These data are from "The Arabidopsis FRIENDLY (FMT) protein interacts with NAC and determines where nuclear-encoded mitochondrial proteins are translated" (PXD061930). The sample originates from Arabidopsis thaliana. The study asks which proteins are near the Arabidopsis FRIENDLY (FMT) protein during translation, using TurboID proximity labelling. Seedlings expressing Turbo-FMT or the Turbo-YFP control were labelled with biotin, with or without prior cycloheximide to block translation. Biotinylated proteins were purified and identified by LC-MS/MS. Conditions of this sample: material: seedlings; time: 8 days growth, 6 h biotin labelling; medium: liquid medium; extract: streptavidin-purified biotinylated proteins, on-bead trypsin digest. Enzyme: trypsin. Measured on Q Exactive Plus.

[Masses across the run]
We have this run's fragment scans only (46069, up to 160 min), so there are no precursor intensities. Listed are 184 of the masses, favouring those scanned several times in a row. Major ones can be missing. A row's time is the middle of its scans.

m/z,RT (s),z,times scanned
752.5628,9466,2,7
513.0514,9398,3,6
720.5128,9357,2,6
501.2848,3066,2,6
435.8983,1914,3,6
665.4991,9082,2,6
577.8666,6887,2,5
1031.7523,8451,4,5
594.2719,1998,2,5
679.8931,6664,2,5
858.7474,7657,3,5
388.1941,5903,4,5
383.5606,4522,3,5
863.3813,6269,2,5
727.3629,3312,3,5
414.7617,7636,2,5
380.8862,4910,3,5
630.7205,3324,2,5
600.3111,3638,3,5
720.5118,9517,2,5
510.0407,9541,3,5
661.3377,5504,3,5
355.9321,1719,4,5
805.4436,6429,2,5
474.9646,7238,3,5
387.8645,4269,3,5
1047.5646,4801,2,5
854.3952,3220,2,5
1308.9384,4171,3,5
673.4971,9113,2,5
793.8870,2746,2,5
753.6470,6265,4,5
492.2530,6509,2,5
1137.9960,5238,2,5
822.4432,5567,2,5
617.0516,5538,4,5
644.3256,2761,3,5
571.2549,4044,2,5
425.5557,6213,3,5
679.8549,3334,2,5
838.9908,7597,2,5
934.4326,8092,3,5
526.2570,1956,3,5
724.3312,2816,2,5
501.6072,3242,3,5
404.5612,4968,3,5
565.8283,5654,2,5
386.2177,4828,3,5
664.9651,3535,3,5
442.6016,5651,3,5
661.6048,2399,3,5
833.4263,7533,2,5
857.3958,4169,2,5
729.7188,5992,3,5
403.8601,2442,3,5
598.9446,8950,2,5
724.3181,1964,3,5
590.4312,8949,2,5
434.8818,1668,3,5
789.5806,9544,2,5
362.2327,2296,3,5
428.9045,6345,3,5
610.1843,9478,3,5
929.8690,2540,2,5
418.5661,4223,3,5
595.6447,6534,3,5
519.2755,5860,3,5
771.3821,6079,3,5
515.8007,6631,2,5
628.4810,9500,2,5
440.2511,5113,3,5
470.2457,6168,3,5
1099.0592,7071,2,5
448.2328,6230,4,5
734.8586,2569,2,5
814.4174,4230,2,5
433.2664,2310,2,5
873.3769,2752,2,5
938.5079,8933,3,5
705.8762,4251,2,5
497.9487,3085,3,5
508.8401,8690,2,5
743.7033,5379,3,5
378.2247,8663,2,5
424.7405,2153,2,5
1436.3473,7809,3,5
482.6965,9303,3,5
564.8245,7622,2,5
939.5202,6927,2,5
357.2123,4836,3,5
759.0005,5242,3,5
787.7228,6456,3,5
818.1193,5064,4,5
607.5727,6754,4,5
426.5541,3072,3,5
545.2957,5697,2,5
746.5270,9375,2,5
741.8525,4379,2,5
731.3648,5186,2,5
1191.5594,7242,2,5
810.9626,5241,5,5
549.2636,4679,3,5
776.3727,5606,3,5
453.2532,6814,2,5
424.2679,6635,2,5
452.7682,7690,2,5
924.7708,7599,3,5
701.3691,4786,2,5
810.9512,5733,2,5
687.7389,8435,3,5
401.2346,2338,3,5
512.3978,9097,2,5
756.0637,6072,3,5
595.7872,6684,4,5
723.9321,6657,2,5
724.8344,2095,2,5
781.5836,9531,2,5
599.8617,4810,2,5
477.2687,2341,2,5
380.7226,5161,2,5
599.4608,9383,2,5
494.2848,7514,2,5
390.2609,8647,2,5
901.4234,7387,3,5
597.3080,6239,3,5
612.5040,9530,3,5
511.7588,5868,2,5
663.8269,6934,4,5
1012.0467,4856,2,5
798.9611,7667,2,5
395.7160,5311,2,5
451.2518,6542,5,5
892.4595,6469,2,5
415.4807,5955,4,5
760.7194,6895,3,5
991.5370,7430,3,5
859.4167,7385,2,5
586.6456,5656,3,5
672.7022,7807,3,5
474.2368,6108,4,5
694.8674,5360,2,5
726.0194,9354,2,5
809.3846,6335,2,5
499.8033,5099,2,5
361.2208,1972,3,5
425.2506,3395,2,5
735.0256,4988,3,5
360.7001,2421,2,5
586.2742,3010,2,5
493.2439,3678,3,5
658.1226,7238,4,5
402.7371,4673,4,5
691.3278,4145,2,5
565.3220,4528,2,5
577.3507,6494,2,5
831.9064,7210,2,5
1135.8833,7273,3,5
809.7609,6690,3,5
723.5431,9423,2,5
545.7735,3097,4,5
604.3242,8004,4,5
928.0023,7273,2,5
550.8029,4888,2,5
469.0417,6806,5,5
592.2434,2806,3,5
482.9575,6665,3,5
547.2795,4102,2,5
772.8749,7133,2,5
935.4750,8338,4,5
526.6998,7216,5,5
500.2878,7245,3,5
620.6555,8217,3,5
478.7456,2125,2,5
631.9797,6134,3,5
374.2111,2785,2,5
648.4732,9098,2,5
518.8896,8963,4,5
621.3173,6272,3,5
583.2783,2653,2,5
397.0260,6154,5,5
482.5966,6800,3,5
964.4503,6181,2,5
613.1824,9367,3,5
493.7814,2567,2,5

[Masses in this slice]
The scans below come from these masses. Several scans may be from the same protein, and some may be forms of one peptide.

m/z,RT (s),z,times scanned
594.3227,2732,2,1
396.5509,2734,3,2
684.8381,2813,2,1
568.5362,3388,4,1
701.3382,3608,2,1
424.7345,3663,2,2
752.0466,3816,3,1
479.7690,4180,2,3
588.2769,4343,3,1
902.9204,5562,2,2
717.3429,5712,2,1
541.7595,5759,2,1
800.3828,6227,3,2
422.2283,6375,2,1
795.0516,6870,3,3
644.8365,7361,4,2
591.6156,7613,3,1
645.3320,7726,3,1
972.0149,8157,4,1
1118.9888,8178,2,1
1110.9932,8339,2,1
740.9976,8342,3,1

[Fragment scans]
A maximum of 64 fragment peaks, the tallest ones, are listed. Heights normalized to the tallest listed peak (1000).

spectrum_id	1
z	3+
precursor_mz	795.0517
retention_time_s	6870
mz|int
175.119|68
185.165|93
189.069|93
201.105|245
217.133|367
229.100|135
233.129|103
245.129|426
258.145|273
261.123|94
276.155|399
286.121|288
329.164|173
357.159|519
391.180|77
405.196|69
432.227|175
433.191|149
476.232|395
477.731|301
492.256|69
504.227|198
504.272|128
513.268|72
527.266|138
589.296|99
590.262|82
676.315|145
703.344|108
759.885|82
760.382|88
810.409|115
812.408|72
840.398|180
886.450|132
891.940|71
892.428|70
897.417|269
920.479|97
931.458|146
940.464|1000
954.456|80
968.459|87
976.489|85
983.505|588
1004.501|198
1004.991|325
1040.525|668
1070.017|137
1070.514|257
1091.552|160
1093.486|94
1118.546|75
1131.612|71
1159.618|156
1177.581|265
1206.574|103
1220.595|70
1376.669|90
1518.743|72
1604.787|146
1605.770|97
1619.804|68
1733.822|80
Peak assignments: 276.155 is y2; 391.180 is y3; 504.272 is y4; 676.315 is y6; 886.450 is y8; 983.505 is y9; 492.256 is y9(2+); 1040.525 is y10; 1177.581 is y11; 589.296 is y11(2+); 1518.743 is y15; 759.885 is y15(2+); 1619.804 is y16; 810.409 is y16(2+); 891.940 is y17(2+); 940.464 is y18(2+); 1004.501 is y20(2+); 1070.017 is y21(2+); 1118.546 is y22(2+); 245.129 is b2; 433.191 is b4; 504.227 is b5; 1093.486 is b11; 1206.574 is b12; 258.145 is y2-H2O; 931.458 is y18-H2O(2+); 217.133 is a2; 405.196 is a4; 476.232 is a5; 189.069 is int. MG; 201.105 is int. PM-CO; 229.100 is int. PM; 233.129 is int. PY-CO; 261.123 is int. PY; 286.121 is int. PMG; 357.159 is int. PMGA; 590.262 is int. PYTGGN; 760.382 is y15(2+) isotope; 1070.514 is y21(2+) isotope
Peptide: FPMGAPYTGGNIHGPPLGDLDEK
Est. probability: 99%
Alternative assignments: none found

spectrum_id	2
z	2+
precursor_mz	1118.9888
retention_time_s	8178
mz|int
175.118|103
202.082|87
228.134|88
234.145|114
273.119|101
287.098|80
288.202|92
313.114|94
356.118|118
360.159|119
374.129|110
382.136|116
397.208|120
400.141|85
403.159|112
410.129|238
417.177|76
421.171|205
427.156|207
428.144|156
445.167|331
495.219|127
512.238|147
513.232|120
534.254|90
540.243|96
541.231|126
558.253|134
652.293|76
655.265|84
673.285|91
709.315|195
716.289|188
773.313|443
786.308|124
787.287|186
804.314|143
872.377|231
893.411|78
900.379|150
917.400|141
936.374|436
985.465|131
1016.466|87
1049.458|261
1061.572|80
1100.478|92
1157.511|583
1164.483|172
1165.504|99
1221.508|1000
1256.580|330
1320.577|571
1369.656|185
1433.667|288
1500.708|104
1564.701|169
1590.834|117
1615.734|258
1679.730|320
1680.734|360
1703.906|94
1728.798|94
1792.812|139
Peak assignments: 234.145 is y2; 397.208 is y3; 512.238 is y4; 716.289 is y6; 773.313 is y7; 936.374 is y8; 1049.458 is y9; 1164.483 is y10; 1221.508 is y11; 1320.577 is y12; 1433.667 is y13; 1564.701 is y14; 1679.730 is y15; 1792.812 is y16; 287.098 is b3; 374.129 is b4; 445.167 is b5; 558.253 is b6; 673.285 is b7; 804.314 is b8; 917.400 is b9; 1016.466 is b10; 652.293 is y6-CH4SO; 709.315 is y7-CH4SO; 872.377 is y8-CH4SO; 985.465 is y9-CH4SO; 1157.511 is y11-CH4SO; 1256.580 is y12-CH4SO; 1369.656 is y13-CH4SO; 1500.708 is y14-CH4SO; 1615.734 is y15-CH4SO; 356.118 is b4-H2O; 427.156 is b5-H2O; 428.144 is b5-NH3; 540.243 is b6-H2O; 541.231 is b6-NH3; 655.265 is b7-H2O; 786.308 is b8-H2O; 787.287 is b8-NH3; 900.379 is b9-NH3; 202.082 is int. NS; 273.119 is int. NSA; 360.159 is int. IDM; 1680.734 is y15 isotope
Peptide: GDNSAIDMLVGDIYGGM[Oxidation]DYSK
Est. probability: 99%
Alternative assignments: none found

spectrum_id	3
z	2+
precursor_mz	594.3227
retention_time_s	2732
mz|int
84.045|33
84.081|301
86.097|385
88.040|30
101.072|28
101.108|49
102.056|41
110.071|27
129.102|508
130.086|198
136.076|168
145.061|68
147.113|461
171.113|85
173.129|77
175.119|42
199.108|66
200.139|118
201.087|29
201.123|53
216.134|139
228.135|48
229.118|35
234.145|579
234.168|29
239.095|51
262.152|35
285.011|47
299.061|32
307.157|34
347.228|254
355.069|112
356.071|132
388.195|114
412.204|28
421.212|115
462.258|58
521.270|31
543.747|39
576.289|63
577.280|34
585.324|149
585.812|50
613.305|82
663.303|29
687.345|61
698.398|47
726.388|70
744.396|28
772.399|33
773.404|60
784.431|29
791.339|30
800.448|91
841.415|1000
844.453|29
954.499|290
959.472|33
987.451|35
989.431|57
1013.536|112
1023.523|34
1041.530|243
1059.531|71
Peak assignments: 147.113 is y1; 234.145 is y2; 347.228 is y3; 462.258 is y4; 800.448 is y7; 145.061 is b2; 388.195 is b4; 613.305 is b6; 307.157 is b6(2+); 726.388 is b7; 841.415 is b8; 421.212 is b8(2+); 954.499 is b9; 1041.530 is b10; 521.270 is b10(2+); 129.102 is y1-H2O; 130.086 is y1-NH3; 216.134 is y2-H2O; 412.204 is b8-H2O(2+); 1023.523 is b10-H2O; 698.398 is a7; 1013.536 is a10; 585.812 is prec-NH3(2+); 173.129 is int. LS-CO; 201.123 is int. LS; 229.118 is int. LD; 84.045 is immonium Q-NH3; 84.081 is immonium K-NH3; 86.097 is immonium L/I; 88.040 is immonium D; 101.072 is immonium Q; 101.108 is immonium K
Peptide: SGSRPQLDLSK
Est. probability: 99%
Alternative assignments: none found

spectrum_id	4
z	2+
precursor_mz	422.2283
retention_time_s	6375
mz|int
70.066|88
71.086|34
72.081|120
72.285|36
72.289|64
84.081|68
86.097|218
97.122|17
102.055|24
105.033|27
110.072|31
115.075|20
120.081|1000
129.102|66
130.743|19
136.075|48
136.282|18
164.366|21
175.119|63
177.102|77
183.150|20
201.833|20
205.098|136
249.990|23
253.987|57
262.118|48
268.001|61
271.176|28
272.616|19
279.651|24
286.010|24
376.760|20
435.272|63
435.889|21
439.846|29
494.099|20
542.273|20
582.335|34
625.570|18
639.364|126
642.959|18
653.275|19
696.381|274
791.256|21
Peak assignments: 175.119 is y1; 435.272 is y3; 582.335 is y4; 639.364 is y5; 696.381 is y6; 205.098 is b2; 262.118 is b3; 271.176 is y2-NH3; 177.102 is a2; 86.097 is immonium L/I; 120.081 is immonium F
Peptide: FGGFFIR
Est. probability: 98%
Alternative assignments: none found

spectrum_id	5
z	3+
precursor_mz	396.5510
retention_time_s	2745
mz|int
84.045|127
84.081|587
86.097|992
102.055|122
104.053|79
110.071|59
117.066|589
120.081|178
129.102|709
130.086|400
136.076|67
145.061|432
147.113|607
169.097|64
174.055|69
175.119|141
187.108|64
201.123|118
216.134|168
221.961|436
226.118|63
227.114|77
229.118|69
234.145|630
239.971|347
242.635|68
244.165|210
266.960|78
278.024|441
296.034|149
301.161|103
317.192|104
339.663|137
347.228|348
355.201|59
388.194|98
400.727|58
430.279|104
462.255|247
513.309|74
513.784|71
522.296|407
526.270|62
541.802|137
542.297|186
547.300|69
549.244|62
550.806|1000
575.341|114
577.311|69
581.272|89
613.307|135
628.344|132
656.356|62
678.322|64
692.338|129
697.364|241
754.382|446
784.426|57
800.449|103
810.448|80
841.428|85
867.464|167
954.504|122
Same neutral mass as scan 3, in a different charge state and at about the same time. Shared peaks include scan 3's b4, b6, b9, y1, y2, y3, y4 and y7.
Peak assignments: 147.113 is y1; 234.145 is y2; 347.228 is y3; 462.255 is y4; 575.341 is y5; 800.449 is y7; 400.727 is y7(2+); 522.296 is y9(2+); 550.806 is y10(2+); 145.061 is b2; 388.194 is b4; 613.307 is b6; 954.504 is b9; 129.102 is y1-H2O; 130.086 is y1-NH3; 216.134 is y2-H2O; 513.784 is y9-NH3(2+); 541.802 is y10-H2O(2+); 542.297 is y10-NH3(2+); 117.066 is a2; 201.123 is int. LS; 226.118 is int. PQ; 229.118 is int. LD; 301.161 is int. GSR; 84.045 is immonium Q-NH3; 84.081 is immonium K-NH3; 86.097 is immonium L/I
Peptide: SGSRPQLDLSK
Est. probability: 99%
Alternative assignments: none found

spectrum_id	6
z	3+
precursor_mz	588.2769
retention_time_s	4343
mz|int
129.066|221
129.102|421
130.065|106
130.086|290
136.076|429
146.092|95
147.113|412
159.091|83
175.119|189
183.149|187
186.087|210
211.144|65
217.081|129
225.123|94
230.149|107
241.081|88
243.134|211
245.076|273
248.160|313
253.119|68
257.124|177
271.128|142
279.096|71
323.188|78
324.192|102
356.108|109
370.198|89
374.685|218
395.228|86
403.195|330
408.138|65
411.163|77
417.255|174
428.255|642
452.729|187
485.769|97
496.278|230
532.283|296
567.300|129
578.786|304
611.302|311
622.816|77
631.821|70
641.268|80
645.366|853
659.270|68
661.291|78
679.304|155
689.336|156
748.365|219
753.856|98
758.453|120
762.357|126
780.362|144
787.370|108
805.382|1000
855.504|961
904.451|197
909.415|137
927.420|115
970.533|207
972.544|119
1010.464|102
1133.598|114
Peak assignments: 175.119 is y1; 417.255 is y3; 532.283 is y4; 645.366 is y5; 323.188 is y5(2+); 758.453 is y6; 855.504 is y7; 428.255 is y7(2+); 970.533 is y8; 485.769 is y8(2+); 1133.598 is y9; 567.300 is y9(2+); 631.821 is y10(2+); 689.336 is y11(2+); 753.856 is y12(2+); 129.066 is b2; 257.124 is b3; 622.816 is y10-H2O(2+); 408.138 is int. DEY; 136.076 is immonium Y
Peptide: AGQEDEYDPILDNKR
Est. probability: 99%
Alternative assignments: none found

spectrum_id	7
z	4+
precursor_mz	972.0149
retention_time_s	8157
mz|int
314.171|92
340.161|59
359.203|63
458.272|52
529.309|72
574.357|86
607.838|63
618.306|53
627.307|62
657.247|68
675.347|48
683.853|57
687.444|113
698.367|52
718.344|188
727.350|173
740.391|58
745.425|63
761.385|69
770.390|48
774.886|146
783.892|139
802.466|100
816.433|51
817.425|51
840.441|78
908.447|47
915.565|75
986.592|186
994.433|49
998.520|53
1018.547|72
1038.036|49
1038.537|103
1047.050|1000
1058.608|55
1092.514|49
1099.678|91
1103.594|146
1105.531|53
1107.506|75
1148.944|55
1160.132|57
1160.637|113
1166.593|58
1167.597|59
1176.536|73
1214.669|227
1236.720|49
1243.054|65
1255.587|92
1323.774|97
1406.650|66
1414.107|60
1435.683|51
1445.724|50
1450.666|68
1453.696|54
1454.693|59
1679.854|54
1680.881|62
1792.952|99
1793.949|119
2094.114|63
Peak assignments: 574.357 is y6; 687.444 is y7; 802.466 is y8; 915.565 is y9; 458.272 is y9(2+); 986.592 is y10; 1099.678 is y11; 1236.720 is y12; 1323.774 is y13; 998.520 is y19(2+); 1047.050 is y20(2+); 698.367 is y20(3+); 1103.594 is y21(2+); 1160.132 is y22(2+); 314.171 is b3; 1255.587 is b11; 1453.696 is b13; 727.350 is b13(2+); 783.892 is b14(2+); 1679.854 is b15; 840.441 is b15(2+); 1792.952 is b16; 1167.597 is b21(2+); 1038.036 is y20-H2O(2+); 1038.537 is y20-NH3(2+); 1435.683 is b13-H2O; 718.344 is b13-H2O(2+); 774.886 is b14-H2O(2+); 340.161 is int. PNQ; 657.247 is int. PNQSDD; 1160.637 is y22(2+) isotope; 1454.693 is b13 isotope; 1793.949 is b16 isotope
Peptide: AEIQGNLEERDPTILLPNQSDDISHLALDIGGSLIK
Est. probability: 90%
Alternative assignments: none found

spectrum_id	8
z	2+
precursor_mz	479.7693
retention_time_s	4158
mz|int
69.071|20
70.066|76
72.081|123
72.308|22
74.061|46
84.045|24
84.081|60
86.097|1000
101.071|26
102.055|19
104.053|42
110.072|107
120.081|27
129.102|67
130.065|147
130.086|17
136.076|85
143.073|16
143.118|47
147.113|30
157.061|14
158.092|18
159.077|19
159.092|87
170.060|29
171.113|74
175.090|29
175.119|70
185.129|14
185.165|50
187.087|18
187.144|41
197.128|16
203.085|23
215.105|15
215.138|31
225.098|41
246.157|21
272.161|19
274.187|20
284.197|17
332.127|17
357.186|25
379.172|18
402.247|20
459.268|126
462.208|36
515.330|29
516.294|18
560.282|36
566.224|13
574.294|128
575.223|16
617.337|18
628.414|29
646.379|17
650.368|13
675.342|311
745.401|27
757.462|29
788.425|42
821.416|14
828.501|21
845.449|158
Peak assignments: 175.119 is y1; 402.247 is y3; 459.268 is y4; 574.294 is y5; 675.342 is y6; 788.425 is y7; 845.449 is y8; 171.113 is b2; 284.197 is b3; 158.092 is y1-NH3; 143.118 is a2; 187.144 is int. IT-CO; 197.128 is int. IT-H2O; 215.138 is int. IT; 272.161 is int. GIT; 74.061 is immonium T; 86.097 is immonium L/I
Peptide: LGITN[Deamidated]GNLR
Est. probability: 99%
Alternative assignments: none found

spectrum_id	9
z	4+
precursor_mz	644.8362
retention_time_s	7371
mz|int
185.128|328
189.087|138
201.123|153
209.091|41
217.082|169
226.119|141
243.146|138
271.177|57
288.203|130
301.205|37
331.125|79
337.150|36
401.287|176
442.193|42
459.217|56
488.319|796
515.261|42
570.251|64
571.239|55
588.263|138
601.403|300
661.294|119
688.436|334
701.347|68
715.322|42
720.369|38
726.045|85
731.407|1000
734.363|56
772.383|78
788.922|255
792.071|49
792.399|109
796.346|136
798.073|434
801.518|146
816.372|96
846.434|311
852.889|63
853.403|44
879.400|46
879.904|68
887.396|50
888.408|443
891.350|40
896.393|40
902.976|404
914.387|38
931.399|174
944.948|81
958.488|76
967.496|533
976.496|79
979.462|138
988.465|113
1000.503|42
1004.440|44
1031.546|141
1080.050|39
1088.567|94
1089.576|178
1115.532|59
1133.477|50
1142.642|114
Peak assignments: 288.203 is y2; 401.287 is y3; 488.319 is y4; 601.403 is y5; 301.205 is y5(2+); 688.436 is y6; 801.518 is y7; 1142.642 is y10; 731.407 is y12(2+); 788.922 is y13(2+); 846.434 is y14(2+); 902.976 is y15(2+); 967.496 is y16(2+); 1031.546 is y17(2+); 1088.567 is y18(2+); 726.045 is y18(3+); 798.073 is y20(3+); 185.128 is b2; 772.383 is b7; 1000.503 is b9; 888.408 is b15(2+); 944.948 is b16(2+); 988.465 is b17(2+); 271.177 is y2-NH3; 958.488 is y16-H2O(2+); 1080.050 is y18-NH3(2+); 879.400 is b15-H2O(2+); 979.462 is b17-H2O(2+); 189.087 is int. SE-CO; 201.123 is int. IS; 217.082 is int. SE; 243.146 is int. NK; 331.125 is int. SEN; 459.217 is int. SENK; 879.904 is b15-H2O(2+) isotope
Peptide: AISENKELDDYRPEDISLSLLR
Est. probability: 99%
Alternative assignments: none found

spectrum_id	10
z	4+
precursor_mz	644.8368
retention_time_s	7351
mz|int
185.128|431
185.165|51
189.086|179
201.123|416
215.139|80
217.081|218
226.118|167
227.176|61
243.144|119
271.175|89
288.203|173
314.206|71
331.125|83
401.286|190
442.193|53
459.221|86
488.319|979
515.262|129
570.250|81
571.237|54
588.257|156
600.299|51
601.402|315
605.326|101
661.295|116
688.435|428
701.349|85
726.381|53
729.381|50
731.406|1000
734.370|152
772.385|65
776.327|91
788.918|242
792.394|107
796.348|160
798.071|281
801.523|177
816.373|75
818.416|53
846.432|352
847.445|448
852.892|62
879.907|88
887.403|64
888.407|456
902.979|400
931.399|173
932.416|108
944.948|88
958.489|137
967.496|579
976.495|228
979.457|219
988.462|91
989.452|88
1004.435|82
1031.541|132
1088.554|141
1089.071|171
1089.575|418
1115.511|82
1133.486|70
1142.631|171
The same precursor as scan 9 and at about the same time. Shared peaks include scan 9's y10, y12(2+), y13(2+), y14(2+), y15(2+), y16(2+), y17(2+) and y20(3+).
Peak assignments: 288.203 is y2; 401.286 is y3; 488.319 is y4; 601.402 is y5; 688.435 is y6; 801.523 is y7; 1142.631 is y10; 731.406 is y12(2+); 788.918 is y13(2+); 846.432 is y14(2+); 902.979 is y15(2+); 967.496 is y16(2+); 1031.541 is y17(2+); 798.071 is y20(3+); 185.128 is b2; 772.385 is b7; 1115.511 is b10; 888.407 is b15(2+); 944.948 is b16(2+); 988.462 is b17(2+); 271.175 is y2-NH3; 958.489 is y16-H2O(2+); 979.457 is b17-H2O(2+); 189.086 is int. SE-CO; 201.123 is int. IS; 217.081 is int. SE; 227.176 is int. LL; 243.144 is int. NK; 314.206 is int. ISL; 331.125 is int. SEN; 459.221 is int. SENK
Peptide: AISENKELDDYRPEDISLSLLR
Est. probability: 99%
Alternative assignments: none found

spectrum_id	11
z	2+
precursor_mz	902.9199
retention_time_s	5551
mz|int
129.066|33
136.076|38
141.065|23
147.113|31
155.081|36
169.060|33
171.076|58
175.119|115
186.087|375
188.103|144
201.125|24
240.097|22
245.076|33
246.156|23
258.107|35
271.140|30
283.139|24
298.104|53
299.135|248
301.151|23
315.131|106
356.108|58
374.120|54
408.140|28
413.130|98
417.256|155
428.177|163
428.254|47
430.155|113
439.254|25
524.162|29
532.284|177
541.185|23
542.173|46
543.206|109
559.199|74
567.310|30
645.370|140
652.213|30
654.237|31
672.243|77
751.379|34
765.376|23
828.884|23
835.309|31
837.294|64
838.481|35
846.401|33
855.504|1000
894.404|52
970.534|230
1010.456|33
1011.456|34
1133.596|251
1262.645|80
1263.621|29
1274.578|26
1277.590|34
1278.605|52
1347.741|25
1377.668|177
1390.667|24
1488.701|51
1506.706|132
Relative to scan 6, this peptide measures about 42.02 Da heavier. Shared peaks include that scan's y3, y4, y5, y7, y7(2+), y8, y9 and y9(2+). Shifted by that mass: scan 6's b2 to 171.076, b3 to 299.135.
Peak assignments: 175.119 is y1; 417.256 is y3; 532.284 is y4; 645.370 is y5; 855.504 is y7; 428.254 is y7(2+); 970.534 is y8; 1133.596 is y9; 567.310 is y9(2+); 1262.645 is y10; 1377.668 is y11; 1506.706 is y12; 846.401 is y14(2+); 171.076 is b2; 299.135 is b3; 428.177 is b4; 543.206 is b5; 672.243 is b6; 835.309 is b7; 838.481 is y7-NH3; 1488.701 is y12-H2O; 654.237 is b6-H2O; 271.140 is a3; 894.404 is prec-NH3(2+); 186.087 is int. GQ; 240.097 is int. QE-H2O; 245.076 is int. ED; 258.107 is int. QE; 315.131 is int. GQE; 356.108 is int. EDE-H2O; 374.120 is int. EDE; 408.140 is int. DEY; 430.155 is int. GQED; 439.254 is int. DPIL; 136.076 is immonium Y
Peptide: [Acetyl]-AGQEDEYDPILDNKR
Est. probability: 99%
Alternative assignments: none found

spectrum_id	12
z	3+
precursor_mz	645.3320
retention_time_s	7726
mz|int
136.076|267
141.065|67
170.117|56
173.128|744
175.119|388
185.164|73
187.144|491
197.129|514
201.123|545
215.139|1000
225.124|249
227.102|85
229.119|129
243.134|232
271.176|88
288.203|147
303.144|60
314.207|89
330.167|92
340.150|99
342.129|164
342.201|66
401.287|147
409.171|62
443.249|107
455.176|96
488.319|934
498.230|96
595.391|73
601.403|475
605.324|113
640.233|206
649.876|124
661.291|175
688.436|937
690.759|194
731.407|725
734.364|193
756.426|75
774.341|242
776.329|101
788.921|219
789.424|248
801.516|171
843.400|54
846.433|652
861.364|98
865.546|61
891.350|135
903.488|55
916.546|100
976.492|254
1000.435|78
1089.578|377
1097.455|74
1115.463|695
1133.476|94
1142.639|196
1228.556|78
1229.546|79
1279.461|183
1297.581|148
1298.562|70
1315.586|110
Relative to scan 9, this peptide measures about 642.34 Da lighter. Recurring here: that scan's y4, y5, y6, y7, y10, y12(2+), y13(2+) and y14(2+).
Peak assignments: 175.119 is y1; 288.203 is y2; 401.287 is y3; 488.319 is y4; 601.403 is y5; 688.436 is y6; 801.516 is y7; 916.546 is y8; 1142.639 is y10; 649.876 is y11(2+); 731.407 is y12(2+); 788.921 is y13(2+); 846.433 is y14(2+); 243.134 is b2; 1133.476 is b9; 271.176 is y2-NH3; 225.124 is b2-H2O; 340.150 is b3-H2O; 455.176 is b4-H2O; 774.341 is b6-H2O; 1000.435 is b8-H2O; 1115.463 is b9-H2O; 1228.556 is b10-H2O; 1315.586 is b11-H2O; 215.139 is a2; 330.167 is a3; 173.128 is int. IS-CO; 201.123 is int. IS; 227.102 is int. PE; 229.119 is int. LD; 314.207 is int. ISL; 342.129 is int. PED; 498.230 is int. RPED; 136.076 is immonium Y; 789.424 is y13(2+) isotope
Peptide: ELDDYRPEDISLSLLR
Est. probability: 99%
Alternative assignments: none found

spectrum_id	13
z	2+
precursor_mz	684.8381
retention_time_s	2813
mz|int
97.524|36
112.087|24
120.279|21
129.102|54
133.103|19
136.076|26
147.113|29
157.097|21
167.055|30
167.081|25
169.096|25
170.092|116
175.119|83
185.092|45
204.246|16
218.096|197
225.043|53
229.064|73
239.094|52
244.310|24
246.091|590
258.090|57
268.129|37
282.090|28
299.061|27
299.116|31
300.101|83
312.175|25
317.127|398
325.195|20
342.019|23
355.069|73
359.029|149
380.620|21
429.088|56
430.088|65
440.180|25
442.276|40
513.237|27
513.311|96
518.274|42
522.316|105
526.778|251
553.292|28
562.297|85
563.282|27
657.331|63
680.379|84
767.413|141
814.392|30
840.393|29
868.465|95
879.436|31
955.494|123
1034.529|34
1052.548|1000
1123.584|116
Peak assignments: 175.119 is y1; 312.175 is y2; 522.316 is y4; 680.379 is y6; 767.413 is y7; 868.465 is y8; 955.494 is y9; 1052.548 is y10; 526.778 is y10(2+); 1123.584 is y11; 562.297 is y11(2+); 246.091 is b2; 317.127 is b3; 1034.529 is y10-H2O; 553.292 is y11-H2O(2+); 229.064 is b2-NH3; 299.116 is b3-H2O; 300.101 is b3-NH3; 218.096 is a2; 157.097 is int. PS-CO; 167.081 is int. PS-H2O; 169.096 is int. AP; 185.092 is int. PS; 112.087 is immonium R-NH3
Peptide: NMAPSTSGTPIHR
Est. probability: 99%
Alternative assignments: none found

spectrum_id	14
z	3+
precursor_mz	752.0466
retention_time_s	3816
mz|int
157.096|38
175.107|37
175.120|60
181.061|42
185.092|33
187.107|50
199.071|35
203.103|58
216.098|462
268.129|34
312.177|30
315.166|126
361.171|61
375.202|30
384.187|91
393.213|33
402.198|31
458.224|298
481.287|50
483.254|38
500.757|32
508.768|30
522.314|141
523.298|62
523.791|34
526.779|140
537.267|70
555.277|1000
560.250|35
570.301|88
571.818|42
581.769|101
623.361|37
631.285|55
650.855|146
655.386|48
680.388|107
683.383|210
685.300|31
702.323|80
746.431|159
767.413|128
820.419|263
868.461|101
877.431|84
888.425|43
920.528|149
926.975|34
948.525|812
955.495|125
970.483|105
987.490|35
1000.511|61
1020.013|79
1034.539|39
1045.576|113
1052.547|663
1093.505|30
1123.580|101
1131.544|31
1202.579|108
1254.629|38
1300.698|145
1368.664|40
Compared with scan 13, this peptide measures about 885.46 Da heavier. The peaks in common include that scan's y4, y6, y7, y8, y9, y10, y10(2+) and y11. Moved by the same mass: scan 13's b2 to 1131.544 (b11 here), b3 to 1202.579 (b12 here).
Peak assignments: 175.120 is y1; 312.177 is y2; 522.314 is y4; 623.361 is y5; 680.388 is y6; 767.413 is y7; 868.461 is y8; 955.495 is y9; 1052.547 is y10; 526.779 is y10(2+); 1123.580 is y11; 1254.629 is y12; 1368.664 is y13; 877.431 is y17(2+); 926.975 is y18(2+); 970.483 is y19(2+); 1020.013 is y20(2+); 216.098 is b2; 315.166 is b3; 402.198 is b4; 1000.511 is b10; 500.757 is b10(2+); 1131.544 is b11; 1202.579 is b12; 375.202 is y7-H2O(2+); 1034.539 is y10-H2O; 199.071 is b2-NH3; 384.187 is b4-H2O; 483.254 is b5-H2O; 555.277 is b6-NH3; 157.096 is int. PS-CO; 185.092 is int. PS; 187.107 is int. VS
Peptide: SQVSVAADKNMAPSTSGTPIHR
Est. probability: 99%
Alternative assignments: none found

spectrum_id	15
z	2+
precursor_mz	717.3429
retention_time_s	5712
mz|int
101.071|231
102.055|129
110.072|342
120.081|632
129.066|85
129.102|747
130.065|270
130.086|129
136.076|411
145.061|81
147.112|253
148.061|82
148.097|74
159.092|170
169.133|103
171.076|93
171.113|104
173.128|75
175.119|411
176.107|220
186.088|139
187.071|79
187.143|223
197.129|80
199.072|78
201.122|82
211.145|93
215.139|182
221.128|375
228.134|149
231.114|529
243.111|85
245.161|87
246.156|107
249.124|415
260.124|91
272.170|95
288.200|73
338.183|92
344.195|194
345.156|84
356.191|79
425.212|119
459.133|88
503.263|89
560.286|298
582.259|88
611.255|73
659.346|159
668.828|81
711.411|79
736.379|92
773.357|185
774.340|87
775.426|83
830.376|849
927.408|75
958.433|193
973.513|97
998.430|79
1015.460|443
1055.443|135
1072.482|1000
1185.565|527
Peak assignments: 175.119 is y1; 338.183 is y2; 425.212 is y3; 773.357 is y6; 830.376 is y7; 958.433 is y8; 1015.460 is y9; 1072.482 is y10; 1185.565 is y11; 249.124 is b2; 998.430 is y9-NH3; 1055.443 is y10-NH3; 231.114 is b2-H2O; 344.195 is b3-H2O; 221.128 is a2; 145.061 is int. GS; 171.113 is int. LG; 186.088 is int. GQ; 187.143 is int. TL-CO; 197.129 is int. TL-H2O; 215.139 is int. TL; 228.134 is int. LGG; 243.111 is int. GGQ; 356.191 is int. LGGQ; 101.071 is immonium Q; 120.081 is immonium F; 136.076 is immonium Y
Peptide: FTLGGQGSNFSYR
Est. probability: 99%
Alternative assignments: none found

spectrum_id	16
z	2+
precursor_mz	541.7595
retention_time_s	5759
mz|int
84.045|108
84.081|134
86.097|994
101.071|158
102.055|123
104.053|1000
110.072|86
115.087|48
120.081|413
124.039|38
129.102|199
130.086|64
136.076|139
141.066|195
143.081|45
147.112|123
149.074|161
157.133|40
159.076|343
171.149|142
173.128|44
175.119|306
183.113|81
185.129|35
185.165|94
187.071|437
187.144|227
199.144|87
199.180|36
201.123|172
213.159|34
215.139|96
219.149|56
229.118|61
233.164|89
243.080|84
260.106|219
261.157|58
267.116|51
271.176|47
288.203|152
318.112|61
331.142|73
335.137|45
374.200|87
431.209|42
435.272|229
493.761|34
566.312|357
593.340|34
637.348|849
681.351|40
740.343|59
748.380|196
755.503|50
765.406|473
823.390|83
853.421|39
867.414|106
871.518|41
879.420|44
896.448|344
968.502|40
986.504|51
Peak assignments: 175.119 is y1; 288.203 is y2; 435.272 is y3; 566.312 is y4; 637.348 is y5; 765.406 is y6; 896.448 is y7; 187.071 is b2; 318.112 is b3; 271.176 is y2-NH3; 748.380 is y6-NH3; 879.420 is y7-NH3; 159.076 is a2; 260.106 is int. MQ; 331.142 is int. MQA; 84.045 is immonium E-H2O; 86.097 is immonium L/I; 101.071 is immonium Q; 102.055 is immonium E; 104.053 is immonium M; 120.081 is immonium F
Peptide: GEMQAMFLR
Est. probability: 99%
Alternative assignments: none found

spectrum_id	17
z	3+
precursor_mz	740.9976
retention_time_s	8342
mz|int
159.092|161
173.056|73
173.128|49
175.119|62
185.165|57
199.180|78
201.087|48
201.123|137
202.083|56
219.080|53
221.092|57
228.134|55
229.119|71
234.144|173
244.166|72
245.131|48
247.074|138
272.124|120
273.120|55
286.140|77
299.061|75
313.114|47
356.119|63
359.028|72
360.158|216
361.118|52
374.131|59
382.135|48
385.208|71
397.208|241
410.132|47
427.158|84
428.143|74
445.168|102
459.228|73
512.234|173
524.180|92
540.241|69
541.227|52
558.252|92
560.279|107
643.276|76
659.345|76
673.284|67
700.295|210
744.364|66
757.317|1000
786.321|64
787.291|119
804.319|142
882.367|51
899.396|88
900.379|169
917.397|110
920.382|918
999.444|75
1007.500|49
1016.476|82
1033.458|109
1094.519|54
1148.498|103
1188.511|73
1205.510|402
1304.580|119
Relative to scan 2, this peptide measures about 15.99 Da lighter. Shared peaks include scan 2's b6, b7, b8, b9, b10, y2, y3 and y4. Shifted by that mass: that scan's y6 to 700.295, y7 to 757.317, y8 to 920.382, y9 to 1033.458, y10 to 1148.498.
Peak assignments: 234.144 is y2; 397.208 is y3; 512.234 is y4; 643.276 is y5; 700.295 is y6; 757.317 is y7; 920.382 is y8; 1033.458 is y9; 1148.498 is y10; 1205.510 is y11; 1304.580 is y12; 173.056 is b2; 374.131 is b4; 445.168 is b5; 558.252 is b6; 673.284 is b7; 804.319 is b8; 917.397 is b9; 1016.476 is b10; 1188.511 is b12; 356.119 is b4-H2O; 427.158 is b5-H2O; 428.143 is b5-NH3; 540.241 is b6-H2O; 541.227 is b6-NH3; 787.291 is b8-NH3; 899.396 is b9-H2O; 900.379 is b9-NH3; 999.444 is b10-NH3; 201.123 is int. ID-CO; 202.083 is int. NS; 219.080 is int. DM-CO; 221.092 is int. YG; 229.119 is int. ID; 245.131 is int. ML; 247.074 is int. DM; 272.124 is int. VGD; 273.120 is int. NSA; 286.140 is int. GDI; 360.158 is int. IDM; 361.118 is int. GGMD; 385.208 is int. LVGD; 459.228 is int. DMLV
Peptide: GDNSAIDMLVGDIYGGMDYSK
Est. probability: 99%
Alternative assignments: none found

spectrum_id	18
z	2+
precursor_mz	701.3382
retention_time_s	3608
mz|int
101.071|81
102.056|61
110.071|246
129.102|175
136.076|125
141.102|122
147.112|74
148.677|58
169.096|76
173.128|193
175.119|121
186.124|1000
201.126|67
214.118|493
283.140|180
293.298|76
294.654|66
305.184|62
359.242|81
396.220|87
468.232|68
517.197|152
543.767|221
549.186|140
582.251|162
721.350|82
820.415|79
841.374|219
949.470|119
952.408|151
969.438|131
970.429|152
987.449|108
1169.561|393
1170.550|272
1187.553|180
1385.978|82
Peak assignments: 147.112 is y1; 305.184 is y3; 721.350 is y7; 820.415 is y8; 949.470 is y9; 543.767 is y10(2+); 582.251 is b5; 129.102 is y1-H2O; 186.124 is y2-H2O; 102.056 is immonium E; 110.071 is immonium H
Peptide: DTVHEVTSPMTGK
Est. probability: 99%
Alternative assignments: none found

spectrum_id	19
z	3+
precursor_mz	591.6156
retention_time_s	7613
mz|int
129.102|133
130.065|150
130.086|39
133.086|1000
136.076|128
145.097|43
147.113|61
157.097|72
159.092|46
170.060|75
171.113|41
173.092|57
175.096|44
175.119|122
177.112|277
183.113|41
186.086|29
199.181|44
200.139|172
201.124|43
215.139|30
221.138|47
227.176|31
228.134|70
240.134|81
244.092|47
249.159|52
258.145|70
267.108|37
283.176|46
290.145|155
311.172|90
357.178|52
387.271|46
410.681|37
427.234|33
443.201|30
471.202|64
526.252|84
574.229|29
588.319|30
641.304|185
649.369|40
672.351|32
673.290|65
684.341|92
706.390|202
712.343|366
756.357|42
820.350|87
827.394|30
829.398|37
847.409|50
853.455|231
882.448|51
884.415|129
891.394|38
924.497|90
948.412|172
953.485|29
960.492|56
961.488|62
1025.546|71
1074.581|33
Peak assignments: 147.113 is y1; 526.252 is y4; 673.290 is y5; 820.350 is y6; 410.681 is y6(2+); 891.394 is y7; 948.412 is y8; 267.108 is b2; 471.202 is b4; 641.304 is b6; 712.343 is b7; 882.448 is b9; 953.485 is b10; 129.102 is y1-H2O; 130.086 is y1-NH3; 258.145 is y2-H2O; 756.357 is y6-CH4SO; 827.394 is y7-CH4SO; 884.415 is y8-CH4SO; 443.201 is a4; 136.076 is immonium Y
Peptide: HEGFLGALGAFM[Oxidation]SYEK
Est. probability: 99%
Alternative assignments: none found
Probable second peptide in the scan: GVTAFGFDLVR, charge 2, m/z 591.32; its peaks: 157.097 is b2; 175.119 is y1; 387.271 is y3; 649.369 is y5; 706.390 is y6; 853.455 is y7; 924.497 is y8; 1025.546 is y9

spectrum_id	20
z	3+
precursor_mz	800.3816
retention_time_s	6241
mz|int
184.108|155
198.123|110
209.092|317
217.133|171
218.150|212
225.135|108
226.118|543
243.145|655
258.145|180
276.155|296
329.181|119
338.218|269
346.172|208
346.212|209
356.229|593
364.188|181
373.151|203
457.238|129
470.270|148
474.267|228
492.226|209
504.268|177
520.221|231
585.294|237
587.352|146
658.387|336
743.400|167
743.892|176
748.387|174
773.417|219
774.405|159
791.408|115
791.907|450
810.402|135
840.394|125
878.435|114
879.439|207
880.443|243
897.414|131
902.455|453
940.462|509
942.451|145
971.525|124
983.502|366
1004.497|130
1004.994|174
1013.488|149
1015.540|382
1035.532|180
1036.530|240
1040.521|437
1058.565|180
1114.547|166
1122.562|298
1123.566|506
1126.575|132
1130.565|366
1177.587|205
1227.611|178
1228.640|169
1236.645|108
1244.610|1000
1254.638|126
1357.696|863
Against scan 1, the neutral mass is about 15.99 Da heavier. The peaks in common include that scan's y2, y4, y9, y10, y11, y16(2+), y18(2+) and y20(2+). Shifted by that mass: scan 1's b5 to 520.221.
Peak assignments: 276.155 is y2; 504.268 is y4; 983.502 is y9; 1040.521 is y10; 1177.587 is y11; 810.402 is y16(2+); 940.462 is y18(2+); 1004.497 is y20(2+); 520.221 is b5; 1004.994 is b20(2+); 258.145 is y2-H2O; 217.133 is a2; 492.226 is a5
Peptide: FPM[Oxidation]GAPYTGGNIHGPPLGDLDEK
Est. probability: 90%
Alternative assignments: none found
Probable second peptide in the scan: NKLNDLEDALQQAK, charge 2, m/z 800.42; its peaks: 218.150 is y2; 243.145 is b2; 356.229 is b3; 470.270 is b4; 474.267 is y4; 585.294 is b5; 587.352 is y5; 658.387 is y6; 773.417 is y7; 902.455 is y8; 942.451 is b8; 1013.488 is b9; 1015.540 is y9; 1126.575 is b10; 1130.565 is y10; 1244.610 is y11; 1254.638 is b11; 1357.696 is y12

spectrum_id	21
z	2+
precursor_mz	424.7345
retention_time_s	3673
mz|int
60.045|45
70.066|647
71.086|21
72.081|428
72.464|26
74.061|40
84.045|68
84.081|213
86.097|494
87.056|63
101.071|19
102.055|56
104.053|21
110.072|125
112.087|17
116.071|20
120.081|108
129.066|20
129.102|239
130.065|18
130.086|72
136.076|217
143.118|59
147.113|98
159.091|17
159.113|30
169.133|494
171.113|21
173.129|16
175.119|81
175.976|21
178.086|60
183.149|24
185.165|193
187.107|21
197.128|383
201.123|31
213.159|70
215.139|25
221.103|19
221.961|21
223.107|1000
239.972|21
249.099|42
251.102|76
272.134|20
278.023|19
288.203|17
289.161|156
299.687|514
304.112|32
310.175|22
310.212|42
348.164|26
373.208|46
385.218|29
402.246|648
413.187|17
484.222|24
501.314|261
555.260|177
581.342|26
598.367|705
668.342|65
Peak assignments: 175.119 is y1; 289.161 is y3; 402.246 is y4; 501.314 is y5; 598.367 is y6; 299.687 is y6(2+); 251.102 is b2; 272.134 is y3-NH3; 385.218 is y4-NH3; 581.342 is y6-NH3; 60.045 is a1; 223.107 is a2; 143.118 is int. LG-CO; 169.133 is int. PV-CO; 171.113 is int. LG; 185.165 is int. VL-CO; 197.128 is int. PV; 213.159 is int. VL; 310.212 is int. PVL; 70.066 is immonium P; 72.081 is immonium V; 86.097 is immonium L/I; 112.087 is immonium R-NH3; 136.076 is immonium Y
Peptide: SYPVLGGR
Est. probability: 99%
Alternative assignments: none found

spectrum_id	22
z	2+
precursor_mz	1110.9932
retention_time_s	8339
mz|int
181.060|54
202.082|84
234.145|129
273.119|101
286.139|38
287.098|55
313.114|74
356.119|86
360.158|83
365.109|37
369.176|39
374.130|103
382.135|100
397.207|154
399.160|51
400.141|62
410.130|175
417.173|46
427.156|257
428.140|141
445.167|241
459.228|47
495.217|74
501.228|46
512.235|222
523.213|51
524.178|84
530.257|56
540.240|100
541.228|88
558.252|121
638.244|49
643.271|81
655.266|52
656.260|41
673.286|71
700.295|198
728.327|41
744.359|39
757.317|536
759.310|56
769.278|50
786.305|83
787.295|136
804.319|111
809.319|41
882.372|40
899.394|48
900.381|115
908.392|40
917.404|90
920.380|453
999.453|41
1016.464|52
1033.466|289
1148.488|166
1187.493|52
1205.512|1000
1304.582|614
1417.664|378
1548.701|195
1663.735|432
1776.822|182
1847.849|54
Same neutral mass as scan 17, in a different charge state and at about the same time. Shared peaks include scan 17's y5, y6, y7, y8, y9, y10, y11 and y12.
Peak assignments: 234.145 is y2; 397.207 is y3; 512.235 is y4; 643.271 is y5; 700.295 is y6; 757.317 is y7; 920.380 is y8; 1033.466 is y9; 1148.488 is y10; 1205.512 is y11; 1304.582 is y12; 1417.664 is y13; 1548.701 is y14; 1663.735 is y15; 1776.822 is y16; 1847.849 is y17; 287.098 is b3; 374.130 is b4; 445.167 is b5; 558.252 is b6; 804.319 is b8; 917.404 is b9; 1016.464 is b10; 1187.493 is y11-H2O; 356.119 is b4-H2O; 427.156 is b5-H2O; 428.140 is b5-NH3; 540.240 is b6-H2O; 541.228 is b6-NH3; 655.266 is b7-H2O; 786.305 is b8-H2O; 787.295 is b8-NH3; 899.394 is b9-H2O; 900.381 is b9-NH3; 999.453 is b10-NH3; 417.173 is a5; 530.257 is a6; 202.082 is int. NS; 273.119 is int. NSA; 286.139 is int. GDI; 360.158 is int. IDM; 459.228 is int. DMLV
Peptide: GDNSAIDMLVGDIYGGMDYSK
Est. probability: 99%
Alternative assignments: none found

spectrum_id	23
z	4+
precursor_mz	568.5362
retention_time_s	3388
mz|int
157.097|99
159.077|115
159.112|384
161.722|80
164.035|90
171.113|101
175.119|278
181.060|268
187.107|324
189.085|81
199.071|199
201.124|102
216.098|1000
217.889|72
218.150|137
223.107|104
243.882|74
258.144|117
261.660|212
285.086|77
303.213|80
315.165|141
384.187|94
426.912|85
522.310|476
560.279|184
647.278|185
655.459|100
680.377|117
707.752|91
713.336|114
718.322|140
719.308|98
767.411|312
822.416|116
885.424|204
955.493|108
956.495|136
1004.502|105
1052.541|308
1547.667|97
Peak assignments: 175.119 is y1; 522.310 is y4; 261.660 is y4(2+); 680.377 is y6; 767.411 is y7; 955.493 is y9; 1052.541 is y10; 885.424 is y17(2+); 216.098 is b2; 315.165 is b3; 199.071 is b2-NH3; 384.187 is b4-H2O; 159.077 is int. GT; 159.112 is int. VS-CO; 171.113 is int. VA; 187.107 is int. VS; 189.085 is int. ST; 258.144 is int. SVA; 956.495 is y9 isotope
Peptide: SQVSVAADKNM[Oxidation]APSTSGTPIHR isolated at M+1
Est. probability: 90%
Alternative assignments: none found

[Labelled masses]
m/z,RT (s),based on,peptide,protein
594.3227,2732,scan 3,SGSRPQLDLSK,PANK2
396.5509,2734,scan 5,SGSRPQLDLSK,PANK2
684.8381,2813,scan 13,NMAPSTSGTPIHR,PANK2
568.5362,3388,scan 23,SQVSVAADKNM[Oxidation]APSTSGTPIHR isolated at M+1,PANK2
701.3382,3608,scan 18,DTVHEVTSPMTGK,Methyltransferase type 11 domain-containing protein (A0A178VRB6)
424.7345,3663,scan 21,SYPVLGGR,PANK2
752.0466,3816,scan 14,SQVSVAADKNMAPSTSGTPIHR,PANK2
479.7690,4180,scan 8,LGITN[Deamidated]GNLR,PANK2
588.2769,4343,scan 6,AGQEDEYDPILDNKR,PANK2
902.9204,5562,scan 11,[Acetyl]-AGQEDEYDPILDNKR,PANK2
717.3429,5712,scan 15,FTLGGQGSNFSYR,Methyltransferase type 11 domain-containing protein (A0A178VRB6)
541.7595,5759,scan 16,GEMQAMFLR,PANK2
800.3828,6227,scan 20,FPM[Oxidation]GAPYTGGNIHGPPLGDLDEK,PANK2
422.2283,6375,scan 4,FGGFFIR,PANK2 (or a close relative)
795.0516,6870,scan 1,FPMGAPYTGGNIHGPPLGDLDEK,PANK2
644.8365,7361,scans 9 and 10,AISENKELDDYRPEDISLSLLR,PANK2
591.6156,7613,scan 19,HEGFLGALGAFM[Oxidation]SYEK,PANK2
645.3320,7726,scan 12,ELDDYRPEDISLSLLR,PANK2
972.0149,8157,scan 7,AEIQGNLEERDPTILLPNQSDDISHLALDIGGSLIK,PANK2
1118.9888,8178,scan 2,GDNSAIDMLVGDIYGGM[Oxidation]DYSK,PANK2
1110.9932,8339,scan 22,GDNSAIDMLVGDIYGGMDYSK,PANK2
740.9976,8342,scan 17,GDNSAIDMLVGDIYGGMDYSK,PANK2

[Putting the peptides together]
- Scans 1, 2, 3, 4, 5, 6, 7, 8, 9, 10, 11, 12, 13, 14, 16, 17, 19, 20, 21, 22 and 23: 14 peptides of Pantothenate kinase 2 (PANK2, Q8L5Y9). These scans cover residues 2-16, 22-90, 115-131, 297-317, 332-353, 377-383, 402-426 and 441-463 of its 901 residues. 1 of the peptides could also come from a close relative.
- Scans 15 and 18: 2 peptides of Methyltransferase type 11 domain-containing protein (AXX17_At2g27950, A0A178VRB6). These scans cover residues 293-305 and 406-418 of its 760 residues.